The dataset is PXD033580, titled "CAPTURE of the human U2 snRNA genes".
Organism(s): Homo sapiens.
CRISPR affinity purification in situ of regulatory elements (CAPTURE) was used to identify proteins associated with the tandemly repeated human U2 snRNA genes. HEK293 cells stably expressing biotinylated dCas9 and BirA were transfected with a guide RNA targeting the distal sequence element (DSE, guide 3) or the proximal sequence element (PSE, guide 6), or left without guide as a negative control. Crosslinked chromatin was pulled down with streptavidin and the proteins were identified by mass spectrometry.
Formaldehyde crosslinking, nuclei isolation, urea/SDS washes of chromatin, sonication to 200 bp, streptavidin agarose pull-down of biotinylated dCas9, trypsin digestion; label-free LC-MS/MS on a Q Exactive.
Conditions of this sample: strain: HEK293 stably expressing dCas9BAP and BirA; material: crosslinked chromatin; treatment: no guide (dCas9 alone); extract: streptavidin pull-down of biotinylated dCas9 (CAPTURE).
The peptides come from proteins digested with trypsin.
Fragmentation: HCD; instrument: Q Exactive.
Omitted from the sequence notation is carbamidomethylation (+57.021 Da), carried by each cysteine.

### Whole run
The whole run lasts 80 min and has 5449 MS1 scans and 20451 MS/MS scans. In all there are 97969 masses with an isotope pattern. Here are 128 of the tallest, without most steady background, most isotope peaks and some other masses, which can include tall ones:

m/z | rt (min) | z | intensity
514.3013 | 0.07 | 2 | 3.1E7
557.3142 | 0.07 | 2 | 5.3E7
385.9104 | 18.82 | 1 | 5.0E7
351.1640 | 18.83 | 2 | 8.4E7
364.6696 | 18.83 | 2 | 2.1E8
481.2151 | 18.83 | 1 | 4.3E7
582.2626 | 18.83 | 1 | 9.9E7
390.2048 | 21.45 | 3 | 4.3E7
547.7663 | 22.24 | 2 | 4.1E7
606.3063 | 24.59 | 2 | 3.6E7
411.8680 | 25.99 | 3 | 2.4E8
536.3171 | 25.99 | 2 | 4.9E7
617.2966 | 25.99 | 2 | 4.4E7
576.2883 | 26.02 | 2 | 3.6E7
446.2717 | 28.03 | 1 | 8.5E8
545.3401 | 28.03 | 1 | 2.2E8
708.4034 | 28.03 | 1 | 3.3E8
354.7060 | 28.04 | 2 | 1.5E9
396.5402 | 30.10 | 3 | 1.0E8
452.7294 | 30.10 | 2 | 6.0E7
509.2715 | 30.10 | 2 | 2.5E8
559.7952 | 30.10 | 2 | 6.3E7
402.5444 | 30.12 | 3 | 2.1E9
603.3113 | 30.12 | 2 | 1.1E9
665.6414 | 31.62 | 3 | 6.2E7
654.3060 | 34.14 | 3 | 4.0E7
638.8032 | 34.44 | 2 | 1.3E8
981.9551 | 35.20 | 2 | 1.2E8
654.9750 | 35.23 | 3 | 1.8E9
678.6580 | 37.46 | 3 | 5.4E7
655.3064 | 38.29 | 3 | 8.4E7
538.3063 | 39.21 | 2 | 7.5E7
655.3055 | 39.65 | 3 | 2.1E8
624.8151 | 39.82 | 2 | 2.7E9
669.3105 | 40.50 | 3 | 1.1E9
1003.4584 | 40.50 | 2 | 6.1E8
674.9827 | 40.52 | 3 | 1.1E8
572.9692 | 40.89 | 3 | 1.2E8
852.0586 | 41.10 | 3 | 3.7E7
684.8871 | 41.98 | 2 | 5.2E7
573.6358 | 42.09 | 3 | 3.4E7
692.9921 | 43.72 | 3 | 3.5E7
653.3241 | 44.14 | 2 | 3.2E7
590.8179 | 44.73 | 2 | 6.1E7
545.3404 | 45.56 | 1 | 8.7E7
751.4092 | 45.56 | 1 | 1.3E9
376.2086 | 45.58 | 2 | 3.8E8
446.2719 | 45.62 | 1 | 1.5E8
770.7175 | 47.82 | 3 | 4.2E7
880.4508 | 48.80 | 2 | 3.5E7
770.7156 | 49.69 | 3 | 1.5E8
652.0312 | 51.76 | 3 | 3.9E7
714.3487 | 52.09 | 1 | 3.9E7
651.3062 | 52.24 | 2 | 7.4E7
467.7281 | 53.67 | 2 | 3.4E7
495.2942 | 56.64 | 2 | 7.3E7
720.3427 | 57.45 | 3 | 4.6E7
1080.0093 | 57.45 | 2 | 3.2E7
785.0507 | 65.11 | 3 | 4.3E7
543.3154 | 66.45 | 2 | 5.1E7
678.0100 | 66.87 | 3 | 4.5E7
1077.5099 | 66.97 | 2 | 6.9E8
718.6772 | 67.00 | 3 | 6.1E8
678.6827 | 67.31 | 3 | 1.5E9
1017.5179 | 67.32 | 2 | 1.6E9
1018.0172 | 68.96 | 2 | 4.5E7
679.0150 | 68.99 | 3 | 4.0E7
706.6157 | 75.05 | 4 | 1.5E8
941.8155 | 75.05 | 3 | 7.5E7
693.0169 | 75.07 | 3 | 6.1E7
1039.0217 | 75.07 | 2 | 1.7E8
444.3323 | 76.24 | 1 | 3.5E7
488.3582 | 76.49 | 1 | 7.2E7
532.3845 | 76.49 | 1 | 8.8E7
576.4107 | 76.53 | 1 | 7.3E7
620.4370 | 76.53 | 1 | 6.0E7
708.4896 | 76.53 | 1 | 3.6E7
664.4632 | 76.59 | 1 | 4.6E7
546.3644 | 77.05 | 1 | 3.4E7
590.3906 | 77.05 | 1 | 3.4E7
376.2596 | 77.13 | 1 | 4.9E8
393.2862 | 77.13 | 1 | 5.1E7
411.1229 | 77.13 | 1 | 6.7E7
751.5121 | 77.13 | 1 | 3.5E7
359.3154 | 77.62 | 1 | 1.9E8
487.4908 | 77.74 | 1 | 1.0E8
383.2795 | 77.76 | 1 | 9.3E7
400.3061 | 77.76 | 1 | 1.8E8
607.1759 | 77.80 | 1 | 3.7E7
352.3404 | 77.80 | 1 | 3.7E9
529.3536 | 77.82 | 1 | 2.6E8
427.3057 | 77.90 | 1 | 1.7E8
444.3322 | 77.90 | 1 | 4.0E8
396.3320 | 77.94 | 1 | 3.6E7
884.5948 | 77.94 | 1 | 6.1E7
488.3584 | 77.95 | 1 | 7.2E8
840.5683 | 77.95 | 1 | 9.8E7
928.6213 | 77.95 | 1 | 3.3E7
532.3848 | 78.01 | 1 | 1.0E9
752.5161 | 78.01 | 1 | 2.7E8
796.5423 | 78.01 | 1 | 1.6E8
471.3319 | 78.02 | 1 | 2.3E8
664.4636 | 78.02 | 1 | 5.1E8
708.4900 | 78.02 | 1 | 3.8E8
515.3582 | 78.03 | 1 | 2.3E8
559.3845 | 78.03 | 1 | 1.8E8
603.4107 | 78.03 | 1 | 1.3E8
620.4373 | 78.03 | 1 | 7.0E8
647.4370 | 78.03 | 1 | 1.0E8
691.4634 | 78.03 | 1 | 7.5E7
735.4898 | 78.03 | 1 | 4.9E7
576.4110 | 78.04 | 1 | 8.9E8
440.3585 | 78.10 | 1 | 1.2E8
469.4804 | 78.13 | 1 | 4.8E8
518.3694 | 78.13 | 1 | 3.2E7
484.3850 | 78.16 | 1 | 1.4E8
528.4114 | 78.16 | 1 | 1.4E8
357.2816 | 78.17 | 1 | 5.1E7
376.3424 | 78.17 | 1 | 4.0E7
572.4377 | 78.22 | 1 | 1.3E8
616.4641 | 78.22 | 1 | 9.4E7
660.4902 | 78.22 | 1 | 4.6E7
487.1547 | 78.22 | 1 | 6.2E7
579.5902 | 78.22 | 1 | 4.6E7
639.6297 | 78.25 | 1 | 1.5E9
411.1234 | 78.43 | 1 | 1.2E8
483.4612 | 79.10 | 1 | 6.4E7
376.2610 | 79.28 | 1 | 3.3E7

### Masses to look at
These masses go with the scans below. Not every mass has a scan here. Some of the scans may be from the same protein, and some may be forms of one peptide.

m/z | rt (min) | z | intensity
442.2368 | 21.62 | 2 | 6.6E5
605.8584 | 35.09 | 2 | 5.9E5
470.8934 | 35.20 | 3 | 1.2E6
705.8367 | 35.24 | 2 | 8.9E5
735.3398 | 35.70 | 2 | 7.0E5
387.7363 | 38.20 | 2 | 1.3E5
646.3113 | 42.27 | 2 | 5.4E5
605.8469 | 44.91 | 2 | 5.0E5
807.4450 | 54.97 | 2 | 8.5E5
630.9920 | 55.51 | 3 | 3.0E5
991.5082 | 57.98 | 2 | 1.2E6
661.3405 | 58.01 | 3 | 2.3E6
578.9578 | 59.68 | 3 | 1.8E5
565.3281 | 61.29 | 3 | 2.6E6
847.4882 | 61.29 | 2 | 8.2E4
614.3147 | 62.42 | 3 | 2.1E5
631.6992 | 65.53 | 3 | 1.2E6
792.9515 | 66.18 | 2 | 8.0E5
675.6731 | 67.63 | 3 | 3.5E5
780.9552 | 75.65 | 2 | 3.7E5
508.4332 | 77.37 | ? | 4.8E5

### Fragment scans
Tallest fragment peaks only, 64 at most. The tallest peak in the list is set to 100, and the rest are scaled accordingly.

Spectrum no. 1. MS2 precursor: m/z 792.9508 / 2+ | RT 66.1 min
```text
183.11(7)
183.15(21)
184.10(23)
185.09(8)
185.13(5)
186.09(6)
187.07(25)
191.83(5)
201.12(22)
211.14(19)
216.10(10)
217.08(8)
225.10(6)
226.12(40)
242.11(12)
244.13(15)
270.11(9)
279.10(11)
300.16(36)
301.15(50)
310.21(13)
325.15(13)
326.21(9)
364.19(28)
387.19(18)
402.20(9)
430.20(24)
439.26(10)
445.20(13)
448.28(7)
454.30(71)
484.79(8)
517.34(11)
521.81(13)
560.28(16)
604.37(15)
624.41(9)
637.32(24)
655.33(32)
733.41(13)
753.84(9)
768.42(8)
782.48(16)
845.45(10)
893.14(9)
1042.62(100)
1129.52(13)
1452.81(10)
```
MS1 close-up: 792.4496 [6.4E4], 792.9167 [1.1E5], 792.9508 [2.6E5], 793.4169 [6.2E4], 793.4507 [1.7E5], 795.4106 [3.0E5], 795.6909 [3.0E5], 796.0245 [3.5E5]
Peak labels: {"517.34": "y(4)", "604.37": "y(5) +S", "733.41": "y(6) +E", "1042.62": "y(9) +PIV", "521.81": "y(9)^2", "244.13": "b(2) +[Carbamyl]-SL", "301.15": "b(3) +G", "430.20": "b(4) +E", "226.12": "b(2)-18", "402.20": "a(4)", "300.16": "int LGE", "310.21": "int PIV", "439.26": "int PIVE", "655.33": "int PIVESE"}
Interpretation: [Carbamyl]-SLGEIPIVESEIKK (0.90)
Source protein: Coatomer subunit beta (COPB1, P53618)

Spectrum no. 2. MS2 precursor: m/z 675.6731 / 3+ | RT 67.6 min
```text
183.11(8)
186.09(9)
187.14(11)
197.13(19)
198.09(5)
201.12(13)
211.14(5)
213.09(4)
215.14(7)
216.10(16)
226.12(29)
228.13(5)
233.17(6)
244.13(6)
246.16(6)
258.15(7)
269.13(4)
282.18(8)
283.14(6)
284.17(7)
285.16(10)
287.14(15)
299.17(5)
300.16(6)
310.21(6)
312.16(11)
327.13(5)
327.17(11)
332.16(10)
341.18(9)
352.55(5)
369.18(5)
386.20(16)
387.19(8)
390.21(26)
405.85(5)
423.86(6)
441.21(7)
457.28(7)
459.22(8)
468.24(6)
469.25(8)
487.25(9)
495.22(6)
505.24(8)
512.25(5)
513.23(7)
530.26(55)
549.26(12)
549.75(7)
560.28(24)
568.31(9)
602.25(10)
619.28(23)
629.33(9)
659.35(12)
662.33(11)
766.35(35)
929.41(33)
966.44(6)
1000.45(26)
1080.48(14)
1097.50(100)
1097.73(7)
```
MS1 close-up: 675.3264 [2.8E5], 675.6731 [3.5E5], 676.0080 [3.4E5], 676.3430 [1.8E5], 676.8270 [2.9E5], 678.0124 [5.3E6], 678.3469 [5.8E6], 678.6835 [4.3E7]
Peak labels: {"390.21": "y(3) +SQR", "505.24": "y(4) +D", "619.28": "y(5) +N", "766.35": "y(6) +F", "929.41": "y(7) +Y", "1000.45": "y(8) +A", "1097.50": "y(9) +P", "549.26": "y(9)^2", "244.13": "b(2) +[Carbamyl]-TV", "459.22": "b(4) +TN", "530.26": "b(5) +A", "629.33": "b(6) +V", "602.25": "y(5)-17", "1080.48": "y(9)-17", "226.12": "b(2)-18", "327.17": "b(3)-18", "441.21": "b(4)-18", "512.25": "b(5)-18", "513.23": "b(5)-17", "183.11": "int VT-18", "186.09": "int NA", "197.13": "int VP", "198.09": "int TN-18", "201.12": "int VT", "216.10": "int TN", "269.13": "int TNA-18", "285.16": "int NAV", "287.14": "int TNA", "332.16": "int PAY", "386.20": "int VTNA"}
Interpretation: [Carbamyl]-TVTNAVVTVPAYFNDSQR (0.90)
Source protein: Heat shock cognate 71 kDa protein (HSPA8, P11142)

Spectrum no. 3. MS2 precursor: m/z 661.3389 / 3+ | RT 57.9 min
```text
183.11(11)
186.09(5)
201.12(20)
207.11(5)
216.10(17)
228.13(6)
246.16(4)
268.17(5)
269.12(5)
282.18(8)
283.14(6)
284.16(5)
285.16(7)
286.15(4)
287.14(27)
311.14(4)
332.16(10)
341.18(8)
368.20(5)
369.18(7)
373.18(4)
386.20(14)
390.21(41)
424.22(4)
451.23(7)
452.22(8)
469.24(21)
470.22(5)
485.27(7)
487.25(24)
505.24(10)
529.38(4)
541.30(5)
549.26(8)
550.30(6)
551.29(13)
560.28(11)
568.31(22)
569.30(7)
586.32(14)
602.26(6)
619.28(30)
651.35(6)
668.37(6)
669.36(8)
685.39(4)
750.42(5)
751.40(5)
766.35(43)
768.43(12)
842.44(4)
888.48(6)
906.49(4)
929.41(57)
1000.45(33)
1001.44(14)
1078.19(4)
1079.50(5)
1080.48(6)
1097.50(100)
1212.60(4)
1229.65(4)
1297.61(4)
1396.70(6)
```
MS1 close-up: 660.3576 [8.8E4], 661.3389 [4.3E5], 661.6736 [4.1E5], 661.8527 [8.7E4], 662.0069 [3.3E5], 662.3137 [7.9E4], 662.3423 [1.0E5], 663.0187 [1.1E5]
Compared with scan 2, the neutral mass is about 43.00 Da lighter. Shared peaks include scan 2's y(3), y(4), y(5), y(6), y(7), y(8), y(9) and y(9)^2. Shifted by that mass: that scan's b(2) to 201.12, b(5) to 487.25, b(6) to 586.32.
Peak labels: {"390.21": "y(3) +SQR", "505.24": "y(4) +D", "619.28": "y(5) +N", "766.35": "y(6) +F", "929.41": "y(7) +Y", "1000.45": "y(8) +A", "1097.50": "y(9) +P", "549.26": "y(9)^2", "1297.61": "y(11) +TV", "1396.70": "y(12) +V", "201.12": "b(2) +TV", "487.25": "b(5) +TNA", "586.32": "b(6) +V", "685.39": "b(7) +V", "286.15": "y(2)-17", "373.18": "y(3)-17", "602.26": "y(5)-17", "1079.50": "y(9)-18", "1080.48": "y(9)-17", "183.11": "b(2)-18", "284.16": "b(3)-18", "469.24": "b(5)-18", "470.22": "b(5)-17", "568.31": "b(6)-18", "569.30": "b(6)-17", "668.37": "b(7)-17", "768.43": "b(8)-18", "186.09": "int NA", "216.10": "int TN", "268.17": "int VPA", "269.12": "int TNA-18", "283.14": "int YF-28", "285.16": "int NAV", "287.14": "int TNA", "311.14": "int YF", "332.16": "int PAY", "386.20": "int VTNA"}
Interpretation: TVTNAVVTVPAYFNDSQR (0.99)
Source protein: Heat shock cognate 71 kDa protein (HSPA8, P11142)

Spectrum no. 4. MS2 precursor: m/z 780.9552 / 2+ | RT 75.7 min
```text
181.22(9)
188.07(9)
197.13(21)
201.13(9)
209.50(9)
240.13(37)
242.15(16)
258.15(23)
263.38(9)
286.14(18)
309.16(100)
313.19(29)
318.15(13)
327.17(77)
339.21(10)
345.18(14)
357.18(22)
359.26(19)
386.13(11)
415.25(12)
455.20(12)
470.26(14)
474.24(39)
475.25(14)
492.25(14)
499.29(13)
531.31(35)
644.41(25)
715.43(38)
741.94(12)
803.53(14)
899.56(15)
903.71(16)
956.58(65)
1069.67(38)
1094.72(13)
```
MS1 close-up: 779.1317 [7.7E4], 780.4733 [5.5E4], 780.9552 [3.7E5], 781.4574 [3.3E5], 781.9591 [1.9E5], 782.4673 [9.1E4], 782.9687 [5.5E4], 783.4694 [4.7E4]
Peak labels: {"359.26": "y(3) +LVK", "531.31": "y(5) +GD", "644.41": "y(6) +I", "715.43": "y(7) +A", "899.56": "y(9) +AI", "956.58": "y(10) +G", "1069.67": "y(11) +I", "258.15": "b(2) +[Carbamyl]-LT", "345.18": "b(3) +S", "492.25": "b(4) +F", "240.13": "b(2)-18", "327.17": "b(3)-18", "474.24": "b(4)-18", "242.15": "int IGA", "286.14": "int IGD", "313.19": "int GAIA", "357.18": "int AIGD"}
Interpretation: [Carbamyl]-LTSFIGAIAIGDLVK (0.90)
Source protein: T-complex protein 1 subunit beta (CCT2, P78371)

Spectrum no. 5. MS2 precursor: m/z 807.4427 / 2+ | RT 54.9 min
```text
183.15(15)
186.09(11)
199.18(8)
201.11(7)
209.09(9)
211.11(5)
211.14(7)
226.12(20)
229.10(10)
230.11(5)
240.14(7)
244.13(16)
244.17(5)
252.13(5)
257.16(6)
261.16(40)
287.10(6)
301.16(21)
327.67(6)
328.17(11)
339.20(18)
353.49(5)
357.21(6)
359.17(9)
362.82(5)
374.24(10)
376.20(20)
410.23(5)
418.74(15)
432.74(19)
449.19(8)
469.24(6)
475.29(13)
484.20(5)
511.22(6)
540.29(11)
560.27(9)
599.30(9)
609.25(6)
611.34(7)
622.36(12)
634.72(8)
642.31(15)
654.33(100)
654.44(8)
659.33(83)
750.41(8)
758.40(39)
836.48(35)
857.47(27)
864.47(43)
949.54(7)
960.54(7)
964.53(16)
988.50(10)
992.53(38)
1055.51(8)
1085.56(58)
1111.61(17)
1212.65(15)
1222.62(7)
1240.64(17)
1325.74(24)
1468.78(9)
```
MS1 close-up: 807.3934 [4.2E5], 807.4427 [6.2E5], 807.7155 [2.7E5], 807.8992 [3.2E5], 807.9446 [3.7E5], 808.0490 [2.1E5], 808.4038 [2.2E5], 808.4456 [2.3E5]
Peak labels: {"261.16": "y(2) +NK", "374.24": "y(3) +L", "475.29": "y(4) +T", "622.36": "y(5) +F", "750.41": "y(6) +Q", "301.16": "b(2) +[Carbamyl]-TR", "540.29": "b(5) +PAA", "654.33": "b(6) +N", "376.20": "b(7)^2 +P", "864.47": "b(8) +I", "432.74": "b(8)^2", "992.53": "b(9) +Q", "1240.64": "b(11) +FT", "244.13": "y(2)-17", "357.21": "y(3)-17", "1222.62": "b(11)-18", "836.48": "a(8)", "1212.65": "a(11)", "240.14": "int PAA", "339.20": "int PIQ"}
Interpretation: [Carbamyl]-TRPAANPIQFTLNK (0.70)
Source protein: Ribonucleoside-diphosphate reductase large subunit (RRM1, P23921), if the peptide is right

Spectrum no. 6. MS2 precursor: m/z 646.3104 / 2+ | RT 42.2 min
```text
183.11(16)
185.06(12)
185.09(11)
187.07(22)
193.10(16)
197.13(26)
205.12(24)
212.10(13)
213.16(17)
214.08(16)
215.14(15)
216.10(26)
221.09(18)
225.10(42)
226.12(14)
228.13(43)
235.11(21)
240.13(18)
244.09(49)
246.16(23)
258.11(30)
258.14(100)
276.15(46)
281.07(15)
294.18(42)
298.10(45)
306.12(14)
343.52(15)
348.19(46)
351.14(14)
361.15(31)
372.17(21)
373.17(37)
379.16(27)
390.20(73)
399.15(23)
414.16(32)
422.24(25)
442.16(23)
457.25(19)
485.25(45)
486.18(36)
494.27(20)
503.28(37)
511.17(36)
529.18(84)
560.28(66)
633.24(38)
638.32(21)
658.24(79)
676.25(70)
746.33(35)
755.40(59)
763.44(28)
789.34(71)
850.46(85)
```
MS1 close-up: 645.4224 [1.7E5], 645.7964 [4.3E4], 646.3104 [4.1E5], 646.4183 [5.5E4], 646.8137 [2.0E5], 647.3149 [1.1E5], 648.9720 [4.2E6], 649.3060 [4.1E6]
Peak labels: {"276.15": "y(2) +EK", "390.20": "y(3) +N", "503.28": "y(4) +I", "763.44": "y(6) +FI", "850.46": "y(7) +S", "494.27": "y(8)^2 +H", "442.16": "b(3) +[Carbamyl]-TCH", "529.18": "b(4) +S", "676.25": "b(5) +F", "789.34": "b(6) +I", "258.14": "y(2)-18", "373.17": "y(3)-17", "485.25": "y(8)-18^2", "511.17": "b(4)-18", "658.24": "b(5)-18", "414.16": "a(3)", "216.10": "int NE-28", "225.10": "int HS", "228.13": "int IN", "235.11": "int SF", "244.09": "int NE", "298.10": "int CH", "348.19": "int SFI", "372.17": "int HSF"}
Interpretation: [Carbamyl]-TCHSFIINEK (0.90)
Source protein: Eukaryotic translation initiation factor 3 subunit C-like protein (EIF3CL, B5ME19) (or a close relative)

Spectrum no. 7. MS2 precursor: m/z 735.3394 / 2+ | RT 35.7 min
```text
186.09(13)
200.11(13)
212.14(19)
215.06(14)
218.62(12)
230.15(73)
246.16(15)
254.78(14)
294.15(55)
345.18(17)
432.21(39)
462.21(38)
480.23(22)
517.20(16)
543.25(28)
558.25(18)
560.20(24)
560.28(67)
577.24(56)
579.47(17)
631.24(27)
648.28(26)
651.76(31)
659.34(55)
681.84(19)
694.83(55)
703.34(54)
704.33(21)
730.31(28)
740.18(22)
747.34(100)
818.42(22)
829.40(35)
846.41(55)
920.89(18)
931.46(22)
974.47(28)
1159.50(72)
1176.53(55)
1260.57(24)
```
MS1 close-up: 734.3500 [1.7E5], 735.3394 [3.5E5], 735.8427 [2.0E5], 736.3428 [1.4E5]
Peak labels: {"294.15": "y(2) +M[Oxidation]K", "200.11": "b(1) +[Carbamyl]-R", "462.21": "b(3) +FD", "577.24": "b(4) +D", "648.28": "b(5) +A", "747.34": "b(6) +V", "846.41": "b(7) +V", "974.47": "b(8) +Q", "1176.53": "b(10) +SD", "230.15": "y(2)-64", "345.18": "y(3)-64", "432.21": "y(4)-64", "659.34": "y(6)-64", "631.24": "b(5)-17", "730.31": "b(6)-17", "1159.50": "b(10)-17", "818.42": "a(7)", "703.34": "parent-64^2"}
Interpretation: [Carbamyl]-RFDDAVVQSDM[Oxidation]K (0.80)
Source protein: Heat shock cognate 71 kDa protein (HSPA8, P11142), if the peptide is right

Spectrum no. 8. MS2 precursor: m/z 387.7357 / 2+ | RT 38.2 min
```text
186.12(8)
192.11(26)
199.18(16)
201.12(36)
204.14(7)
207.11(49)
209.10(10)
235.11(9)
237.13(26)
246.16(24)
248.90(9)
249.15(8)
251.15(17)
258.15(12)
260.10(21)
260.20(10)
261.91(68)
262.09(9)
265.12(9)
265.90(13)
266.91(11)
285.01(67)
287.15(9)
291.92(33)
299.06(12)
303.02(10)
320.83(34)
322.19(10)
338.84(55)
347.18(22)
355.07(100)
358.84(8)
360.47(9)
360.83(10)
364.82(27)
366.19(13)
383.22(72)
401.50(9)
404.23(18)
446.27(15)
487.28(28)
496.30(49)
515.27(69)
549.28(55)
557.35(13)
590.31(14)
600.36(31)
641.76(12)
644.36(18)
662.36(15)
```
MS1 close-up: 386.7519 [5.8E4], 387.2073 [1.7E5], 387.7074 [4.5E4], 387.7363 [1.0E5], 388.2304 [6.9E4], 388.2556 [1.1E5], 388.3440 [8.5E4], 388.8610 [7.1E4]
Peak labels: -
Interpretation: not identified

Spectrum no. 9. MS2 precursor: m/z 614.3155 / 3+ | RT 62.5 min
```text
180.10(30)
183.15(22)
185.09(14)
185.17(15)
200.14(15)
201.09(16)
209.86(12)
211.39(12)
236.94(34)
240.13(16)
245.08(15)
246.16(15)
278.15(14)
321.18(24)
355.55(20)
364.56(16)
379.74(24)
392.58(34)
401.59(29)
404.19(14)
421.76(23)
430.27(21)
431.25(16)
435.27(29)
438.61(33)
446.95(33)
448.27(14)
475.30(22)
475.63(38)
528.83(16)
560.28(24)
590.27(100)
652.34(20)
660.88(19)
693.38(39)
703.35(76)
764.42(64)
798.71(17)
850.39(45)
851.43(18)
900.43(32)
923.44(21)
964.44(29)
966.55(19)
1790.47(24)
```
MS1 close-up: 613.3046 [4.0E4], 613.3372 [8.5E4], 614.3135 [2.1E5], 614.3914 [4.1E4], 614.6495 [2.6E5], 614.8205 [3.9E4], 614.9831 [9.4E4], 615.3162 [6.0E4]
Peak labels: {"321.18": "y(3) +SSK", "693.38": "y(7)", "764.42": "y(8) +A", "590.27": "b(4)", "703.35": "b(5) +L", "850.39": "b(6) +M[Oxidation]", "964.44": "b(7) +N"}
Interpretation: [Carbamyl]-FRQDLM[Oxidation]NIAGTTLSSK (0.35)
Source protein: T-complex protein 1 subunit beta (CCT2, P78371), if the peptide is right

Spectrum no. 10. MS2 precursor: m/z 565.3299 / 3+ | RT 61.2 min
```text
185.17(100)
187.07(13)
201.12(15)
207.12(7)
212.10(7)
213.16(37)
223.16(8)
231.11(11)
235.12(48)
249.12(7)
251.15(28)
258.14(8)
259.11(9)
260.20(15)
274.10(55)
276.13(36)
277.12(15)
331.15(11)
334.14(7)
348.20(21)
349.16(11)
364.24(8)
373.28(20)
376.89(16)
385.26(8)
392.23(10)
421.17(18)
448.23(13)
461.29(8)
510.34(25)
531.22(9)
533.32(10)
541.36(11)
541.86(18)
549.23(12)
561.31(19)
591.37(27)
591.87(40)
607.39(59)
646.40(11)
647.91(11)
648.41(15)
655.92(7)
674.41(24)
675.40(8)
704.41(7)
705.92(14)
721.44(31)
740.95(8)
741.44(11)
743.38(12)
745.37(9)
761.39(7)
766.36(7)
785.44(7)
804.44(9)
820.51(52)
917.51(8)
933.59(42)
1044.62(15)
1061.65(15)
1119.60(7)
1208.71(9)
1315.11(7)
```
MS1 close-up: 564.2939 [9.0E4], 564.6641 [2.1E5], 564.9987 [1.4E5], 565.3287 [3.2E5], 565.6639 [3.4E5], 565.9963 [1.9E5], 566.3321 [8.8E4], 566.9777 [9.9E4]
Peak labels: {"260.20": "y(2) +LK", "373.28": "y(3) +L", "510.34": "y(4) +H", "607.39": "y(5) +P", "721.44": "y(6) +N", "820.51": "y(7) +V", "933.59": "y(8) +I", "1061.65": "y(9) +Q", "1208.71": "y(10) +F", "213.16": "b(2) +VL", "761.39": "b(7)", "704.41": "y(6)-17", "1044.62": "y(9)-17", "743.38": "b(7)-18", "185.17": "a(2)", "258.14": "int LSG", "274.10": "int SGE", "348.20": "int PHL", "349.16": "int NPH", "364.24": "int HLL", "421.17": "int SGEF", "448.23": "int VNPH", "461.29": "int PHLL"}
Interpretation: VLSGEFQIVNPHLLK (0.99)
Source protein: Ribonucleoside-diphosphate reductase large subunit (RRM1, P23921)

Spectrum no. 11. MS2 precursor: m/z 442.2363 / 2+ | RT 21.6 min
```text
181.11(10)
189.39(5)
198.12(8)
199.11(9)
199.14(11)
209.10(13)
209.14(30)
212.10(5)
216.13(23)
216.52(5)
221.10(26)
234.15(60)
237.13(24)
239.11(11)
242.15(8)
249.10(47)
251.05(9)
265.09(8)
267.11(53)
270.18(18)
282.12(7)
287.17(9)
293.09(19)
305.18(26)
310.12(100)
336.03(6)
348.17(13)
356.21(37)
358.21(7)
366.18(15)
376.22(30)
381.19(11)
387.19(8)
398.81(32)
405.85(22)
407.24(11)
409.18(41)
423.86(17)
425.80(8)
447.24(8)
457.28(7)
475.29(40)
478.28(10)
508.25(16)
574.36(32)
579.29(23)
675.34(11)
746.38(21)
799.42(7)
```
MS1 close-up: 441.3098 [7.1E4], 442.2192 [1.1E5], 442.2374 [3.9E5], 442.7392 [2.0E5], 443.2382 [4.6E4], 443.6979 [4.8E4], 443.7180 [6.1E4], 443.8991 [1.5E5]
Peak labels: {"234.15": "y(2) +SK", "305.18": "y(3) +A", "376.22": "y(4) +A", "475.29": "y(5) +V", "574.36": "y(6) +V", "356.21": "y(7)^2 +H", "310.12": "b(2) +[Carbamyl]-EH", "409.18": "b(3) +V", "508.25": "b(4) +V", "579.29": "b(5) +A", "216.13": "y(2)-18", "287.17": "y(3)-18", "358.21": "y(4)-18", "457.28": "y(5)-18", "282.12": "a(2)", "381.19": "a(3)", "199.14": "int VV", "209.14": "int HV-28", "237.13": "int HV", "242.15": "int VAA", "270.18": "int VVA", "407.24": "int HVVA"}
Interpretation: [Carbamyl]-EHVVAASK (0.90)
Source protein: Eukaryotic translation initiation factor 3 subunit C-like protein (EIF3CL, B5ME19) (or a close relative)

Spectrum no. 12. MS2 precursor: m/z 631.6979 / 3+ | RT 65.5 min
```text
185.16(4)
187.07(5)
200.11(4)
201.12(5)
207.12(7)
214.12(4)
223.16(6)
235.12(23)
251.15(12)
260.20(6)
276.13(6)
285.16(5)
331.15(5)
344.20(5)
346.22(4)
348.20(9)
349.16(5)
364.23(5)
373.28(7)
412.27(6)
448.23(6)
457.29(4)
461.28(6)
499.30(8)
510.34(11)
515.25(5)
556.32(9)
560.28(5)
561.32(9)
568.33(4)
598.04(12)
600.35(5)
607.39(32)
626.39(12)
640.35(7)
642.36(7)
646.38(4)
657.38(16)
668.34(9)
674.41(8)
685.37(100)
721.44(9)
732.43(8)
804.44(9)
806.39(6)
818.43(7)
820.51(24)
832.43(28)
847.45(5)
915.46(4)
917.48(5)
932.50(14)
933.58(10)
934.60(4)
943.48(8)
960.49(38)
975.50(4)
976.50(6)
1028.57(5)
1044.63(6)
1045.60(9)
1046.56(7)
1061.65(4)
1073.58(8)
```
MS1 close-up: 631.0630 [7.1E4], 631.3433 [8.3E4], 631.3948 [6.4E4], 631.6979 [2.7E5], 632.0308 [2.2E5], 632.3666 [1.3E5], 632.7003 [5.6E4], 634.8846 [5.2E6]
Against scan 10, the neutral mass is about 199.10 Da heavier. The peaks in common include scan 10's y(2), y(3), y(4), y(5), y(6), y(7), y(8) and y(9). Moved by the same mass: that scan's b(2) to 412.27 (b(3) here), b(7) to 960.49 (b(8) here).
Peak labels: {"260.20": "y(2) +LK", "373.28": "y(3) +L", "510.34": "y(4) +H", "607.39": "y(5) +P", "721.44": "y(6) +N", "820.51": "y(7) +V", "933.58": "y(8) +I", "1061.65": "y(9) +Q", "200.11": "b(1) +[Carbamyl]-R", "412.27": "b(3) +VL", "499.30": "b(4) +S", "556.32": "b(5) +G", "685.37": "b(6) +E", "832.43": "b(7) +F", "960.49": "b(8) +Q", "1073.58": "b(9) +I", "1044.63": "y(9)-17", "668.34": "b(6)-17", "943.48": "b(8)-17", "804.44": "a(7)", "932.50": "a(8)", "187.07": "int GE", "201.12": "int LS", "207.12": "int PH-28", "214.12": "int VN", "223.16": "int HL-28", "235.12": "int PH", "251.15": "int HL", "276.13": "int FQ", "348.20": "int PHL", "349.16": "int NPH", "364.23": "int HLL", "448.23": "int VNPH"}
Interpretation: [Carbamyl]-RVLSGEFQIVNPHLLK (0.85)
Source protein: Ribonucleoside-diphosphate reductase large subunit (RRM1, P23921)

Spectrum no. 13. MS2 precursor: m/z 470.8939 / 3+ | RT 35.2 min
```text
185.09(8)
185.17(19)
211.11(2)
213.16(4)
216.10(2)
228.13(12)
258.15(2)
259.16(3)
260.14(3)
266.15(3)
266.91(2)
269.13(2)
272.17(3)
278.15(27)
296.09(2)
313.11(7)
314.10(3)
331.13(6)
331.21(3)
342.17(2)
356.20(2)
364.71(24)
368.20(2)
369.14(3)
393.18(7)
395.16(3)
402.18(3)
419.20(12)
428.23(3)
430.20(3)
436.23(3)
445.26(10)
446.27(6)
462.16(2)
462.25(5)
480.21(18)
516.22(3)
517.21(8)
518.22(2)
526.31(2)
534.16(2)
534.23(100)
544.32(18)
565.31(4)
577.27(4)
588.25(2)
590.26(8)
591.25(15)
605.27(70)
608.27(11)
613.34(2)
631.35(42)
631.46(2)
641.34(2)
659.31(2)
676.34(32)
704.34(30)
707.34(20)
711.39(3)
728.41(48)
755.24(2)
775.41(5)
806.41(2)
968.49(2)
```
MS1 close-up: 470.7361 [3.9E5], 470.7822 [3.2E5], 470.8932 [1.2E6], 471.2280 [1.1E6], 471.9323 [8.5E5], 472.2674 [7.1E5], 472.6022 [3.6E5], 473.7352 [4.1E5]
Peak labels: {"278.15": "y(2) +MK", "393.18": "y(3) +D", "480.21": "y(4) +S", "608.27": "y(5) +Q", "707.34": "y(6) +V", "806.41": "y(7) +V", "419.20": "b(3) +RFD", "534.23": "b(4) +D", "605.27": "b(5) +A", "704.34": "b(6) +V", "260.14": "y(2)-18", "590.26": "y(5)-18", "591.25": "y(5)-17", "402.18": "b(3)-17", "516.22": "b(4)-18", "517.21": "b(4)-17", "588.25": "b(5)-17", "577.27": "a(5)", "676.34": "a(6)", "216.10": "int QS", "228.13": "int VQ", "313.11": "int QSD-18", "331.13": "int QSD", "430.20": "int VQSD"}
Interpretation: RFDDAVVQSDMK (0.99)
Source protein: Heat shock cognate 71 kDa protein (HSPA8, P11142)

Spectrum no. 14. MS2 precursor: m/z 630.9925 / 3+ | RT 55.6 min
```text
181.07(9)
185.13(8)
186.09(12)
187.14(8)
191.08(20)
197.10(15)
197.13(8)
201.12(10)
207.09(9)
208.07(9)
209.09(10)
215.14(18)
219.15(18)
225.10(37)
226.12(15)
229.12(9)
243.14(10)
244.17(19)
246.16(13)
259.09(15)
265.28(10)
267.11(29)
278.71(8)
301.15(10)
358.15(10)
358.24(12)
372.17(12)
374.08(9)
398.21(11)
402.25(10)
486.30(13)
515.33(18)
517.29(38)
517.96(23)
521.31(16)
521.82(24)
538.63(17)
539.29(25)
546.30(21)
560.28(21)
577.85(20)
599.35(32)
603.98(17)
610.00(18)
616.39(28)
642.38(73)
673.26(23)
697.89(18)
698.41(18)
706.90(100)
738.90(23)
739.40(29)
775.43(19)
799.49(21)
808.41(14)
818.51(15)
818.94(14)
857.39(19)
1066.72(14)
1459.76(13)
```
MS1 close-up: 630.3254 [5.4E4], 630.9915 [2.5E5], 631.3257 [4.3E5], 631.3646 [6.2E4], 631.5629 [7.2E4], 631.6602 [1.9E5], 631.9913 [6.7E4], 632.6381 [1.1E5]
Peak labels: {"616.39": "y(5)", "358.24": "y(6)^2 +V", "738.90": "y(13)^2", "538.63": "y(14)^3 +H", "191.08": "b(1) +[Carbamyl]-F", "673.26": "b(5)", "857.39": "b(7) +IA", "799.49": "y(7)-17", "1459.76": "y(13)-17", "739.40": "y(13)^2+i"}
Interpretation: [Carbamyl]-FSHEEIAM[Oxidation]ATVTALRR (0.35)
Source protein: Fructose-bisphosphate aldolase A (ALDOA, P04075), if the peptide is right

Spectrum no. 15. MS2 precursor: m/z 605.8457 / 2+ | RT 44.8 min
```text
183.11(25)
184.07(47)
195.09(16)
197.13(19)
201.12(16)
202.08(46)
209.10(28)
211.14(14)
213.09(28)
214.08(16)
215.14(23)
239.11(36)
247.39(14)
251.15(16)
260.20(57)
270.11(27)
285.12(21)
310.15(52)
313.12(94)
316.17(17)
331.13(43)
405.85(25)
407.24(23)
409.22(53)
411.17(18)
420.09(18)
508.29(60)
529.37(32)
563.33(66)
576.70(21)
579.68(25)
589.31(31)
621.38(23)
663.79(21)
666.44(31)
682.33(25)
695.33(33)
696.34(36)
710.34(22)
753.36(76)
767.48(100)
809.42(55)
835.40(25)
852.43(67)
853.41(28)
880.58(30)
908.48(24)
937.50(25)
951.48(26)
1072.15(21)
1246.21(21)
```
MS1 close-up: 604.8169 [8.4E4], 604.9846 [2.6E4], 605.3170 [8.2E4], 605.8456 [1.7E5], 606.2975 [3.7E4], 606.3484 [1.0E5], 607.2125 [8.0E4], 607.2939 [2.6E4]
Peak labels: {"260.20": "y(2) +IK", "529.37": "y(5) +AVV", "666.44": "y(6) +H", "767.48": "y(7) +T", "880.58": "y(8) +I", "202.08": "b(2) +[Carbamyl]-GT", "331.13": "b(3) +E", "682.33": "b(6) +ITH", "753.36": "b(7) +A", "852.43": "b(8) +V", "951.48": "b(9) +V", "184.07": "b(2)-18", "313.12": "b(3)-18", "310.15": "int THA", "407.24": "int HAVV", "409.22": "int THAV"}
Interpretation: [Carbamyl]-GTEITHAVVIK (0.75)
Source protein: Eukaryotic translation initiation factor 3 subunit C-like protein (EIF3CL, B5ME19) (or a close relative), if the peptide is right

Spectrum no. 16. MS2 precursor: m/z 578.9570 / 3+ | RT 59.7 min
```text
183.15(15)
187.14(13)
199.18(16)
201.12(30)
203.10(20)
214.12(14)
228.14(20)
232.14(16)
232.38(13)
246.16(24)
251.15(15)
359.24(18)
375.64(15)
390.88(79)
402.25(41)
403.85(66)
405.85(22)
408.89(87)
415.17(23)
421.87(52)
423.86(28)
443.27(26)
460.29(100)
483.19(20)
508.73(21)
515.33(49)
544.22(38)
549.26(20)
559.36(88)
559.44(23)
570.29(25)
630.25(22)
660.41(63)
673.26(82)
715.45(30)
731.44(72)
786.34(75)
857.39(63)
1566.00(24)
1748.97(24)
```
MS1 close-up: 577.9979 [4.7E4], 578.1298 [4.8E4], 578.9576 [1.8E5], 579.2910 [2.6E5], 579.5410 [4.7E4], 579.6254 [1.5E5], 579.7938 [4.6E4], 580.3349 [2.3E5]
Peak labels: {"359.24": "y(3) +ALR", "460.29": "y(4) +T", "559.36": "y(5) +V", "660.41": "y(6) +T", "731.44": "y(7) +A", "415.17": "b(3) +[Carbamyl]-FSH", "544.22": "b(4) +E", "673.26": "b(5) +E", "786.34": "b(6) +I", "857.39": "b(7) +A", "443.27": "y(4)-17", "201.12": "int TV", "483.19": "int SHEE"}
Interpretation: [Carbamyl]-FSHEEIAM[Oxidation]ATVTALR (0.85)
Source protein: Fructose-bisphosphate aldolase A (ALDOA, P04075)

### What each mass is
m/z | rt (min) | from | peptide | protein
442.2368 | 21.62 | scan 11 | [Carbamyl]-EHVVAASK | EIF3CL (or a close relative)
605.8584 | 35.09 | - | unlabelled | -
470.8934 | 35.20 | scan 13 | RFDDAVVQSDMK | HSPA8
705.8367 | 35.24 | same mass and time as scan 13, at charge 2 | RFDDAVVQSDMK | HSPA8
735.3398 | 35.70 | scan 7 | [Carbamyl]-RFDDAVVQSDM[Oxidation]K (uncertain) | HSPA8, if the peptide is right
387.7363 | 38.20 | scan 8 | unlabelled | -
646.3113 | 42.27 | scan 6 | [Carbamyl]-TCHSFIINEK | EIF3CL (or a close relative)
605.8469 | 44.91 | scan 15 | [Carbamyl]-GTEITHAVVIK (uncertain) | EIF3CL (or a close relative), if the peptide is right
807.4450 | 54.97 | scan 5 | [Carbamyl]-TRPAANPIQFTLNK (uncertain) | RRM1, if the peptide is right
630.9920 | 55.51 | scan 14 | [Carbamyl]-FSHEEIAM[Oxidation]ATVTALRR (only a guess) | ALDOA, if the peptide is right
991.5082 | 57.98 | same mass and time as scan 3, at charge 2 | TVTNAVVTVPAYFNDSQR | HSPA8
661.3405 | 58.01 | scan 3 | TVTNAVVTVPAYFNDSQR | HSPA8
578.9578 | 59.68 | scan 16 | [Carbamyl]-FSHEEIAM[Oxidation]ATVTALR | ALDOA
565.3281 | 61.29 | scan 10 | VLSGEFQIVNPHLLK | RRM1
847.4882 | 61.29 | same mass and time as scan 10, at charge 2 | VLSGEFQIVNPHLLK | RRM1
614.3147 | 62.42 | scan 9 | [Carbamyl]-FRQDLM[Oxidation]NIAGTTLSSK (only a guess) | CCT2, if the peptide is right
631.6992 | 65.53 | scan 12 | [Carbamyl]-RVLSGEFQIVNPHLLK | RRM1
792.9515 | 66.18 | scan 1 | [Carbamyl]-SLGEIPIVESEIKK | COPB1
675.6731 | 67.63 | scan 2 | [Carbamyl]-TVTNAVVTVPAYFNDSQR | HSPA8
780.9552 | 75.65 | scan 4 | [Carbamyl]-LTSFIGAIAIGDLVK | CCT2
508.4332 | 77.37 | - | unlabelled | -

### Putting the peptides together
- Scans 2, 3 and 13: 2 peptides of Heat shock cognate 71 kDa protein (HSPA8, P11142). These scans cover residues 77-88 and 138-155 of its 646 residues. Scan 7 may belong here too.
- Scans 6 and 11: 2 peptides of Eukaryotic translation initiation factor 3 subunit C-like protein (EIF3CL, B5ME19). These scans cover residues 736-743 and 752-761 of its 914 residues. Each could also come from a close relative. Scan 15 may belong here too.
- Scans 10 and 12: 2 peptides of Ribonucleoside-diphosphate reductase large subunit (RRM1, P23921). These scans cover residues 628-643 of its 792 residues. Scan 5 may belong here too.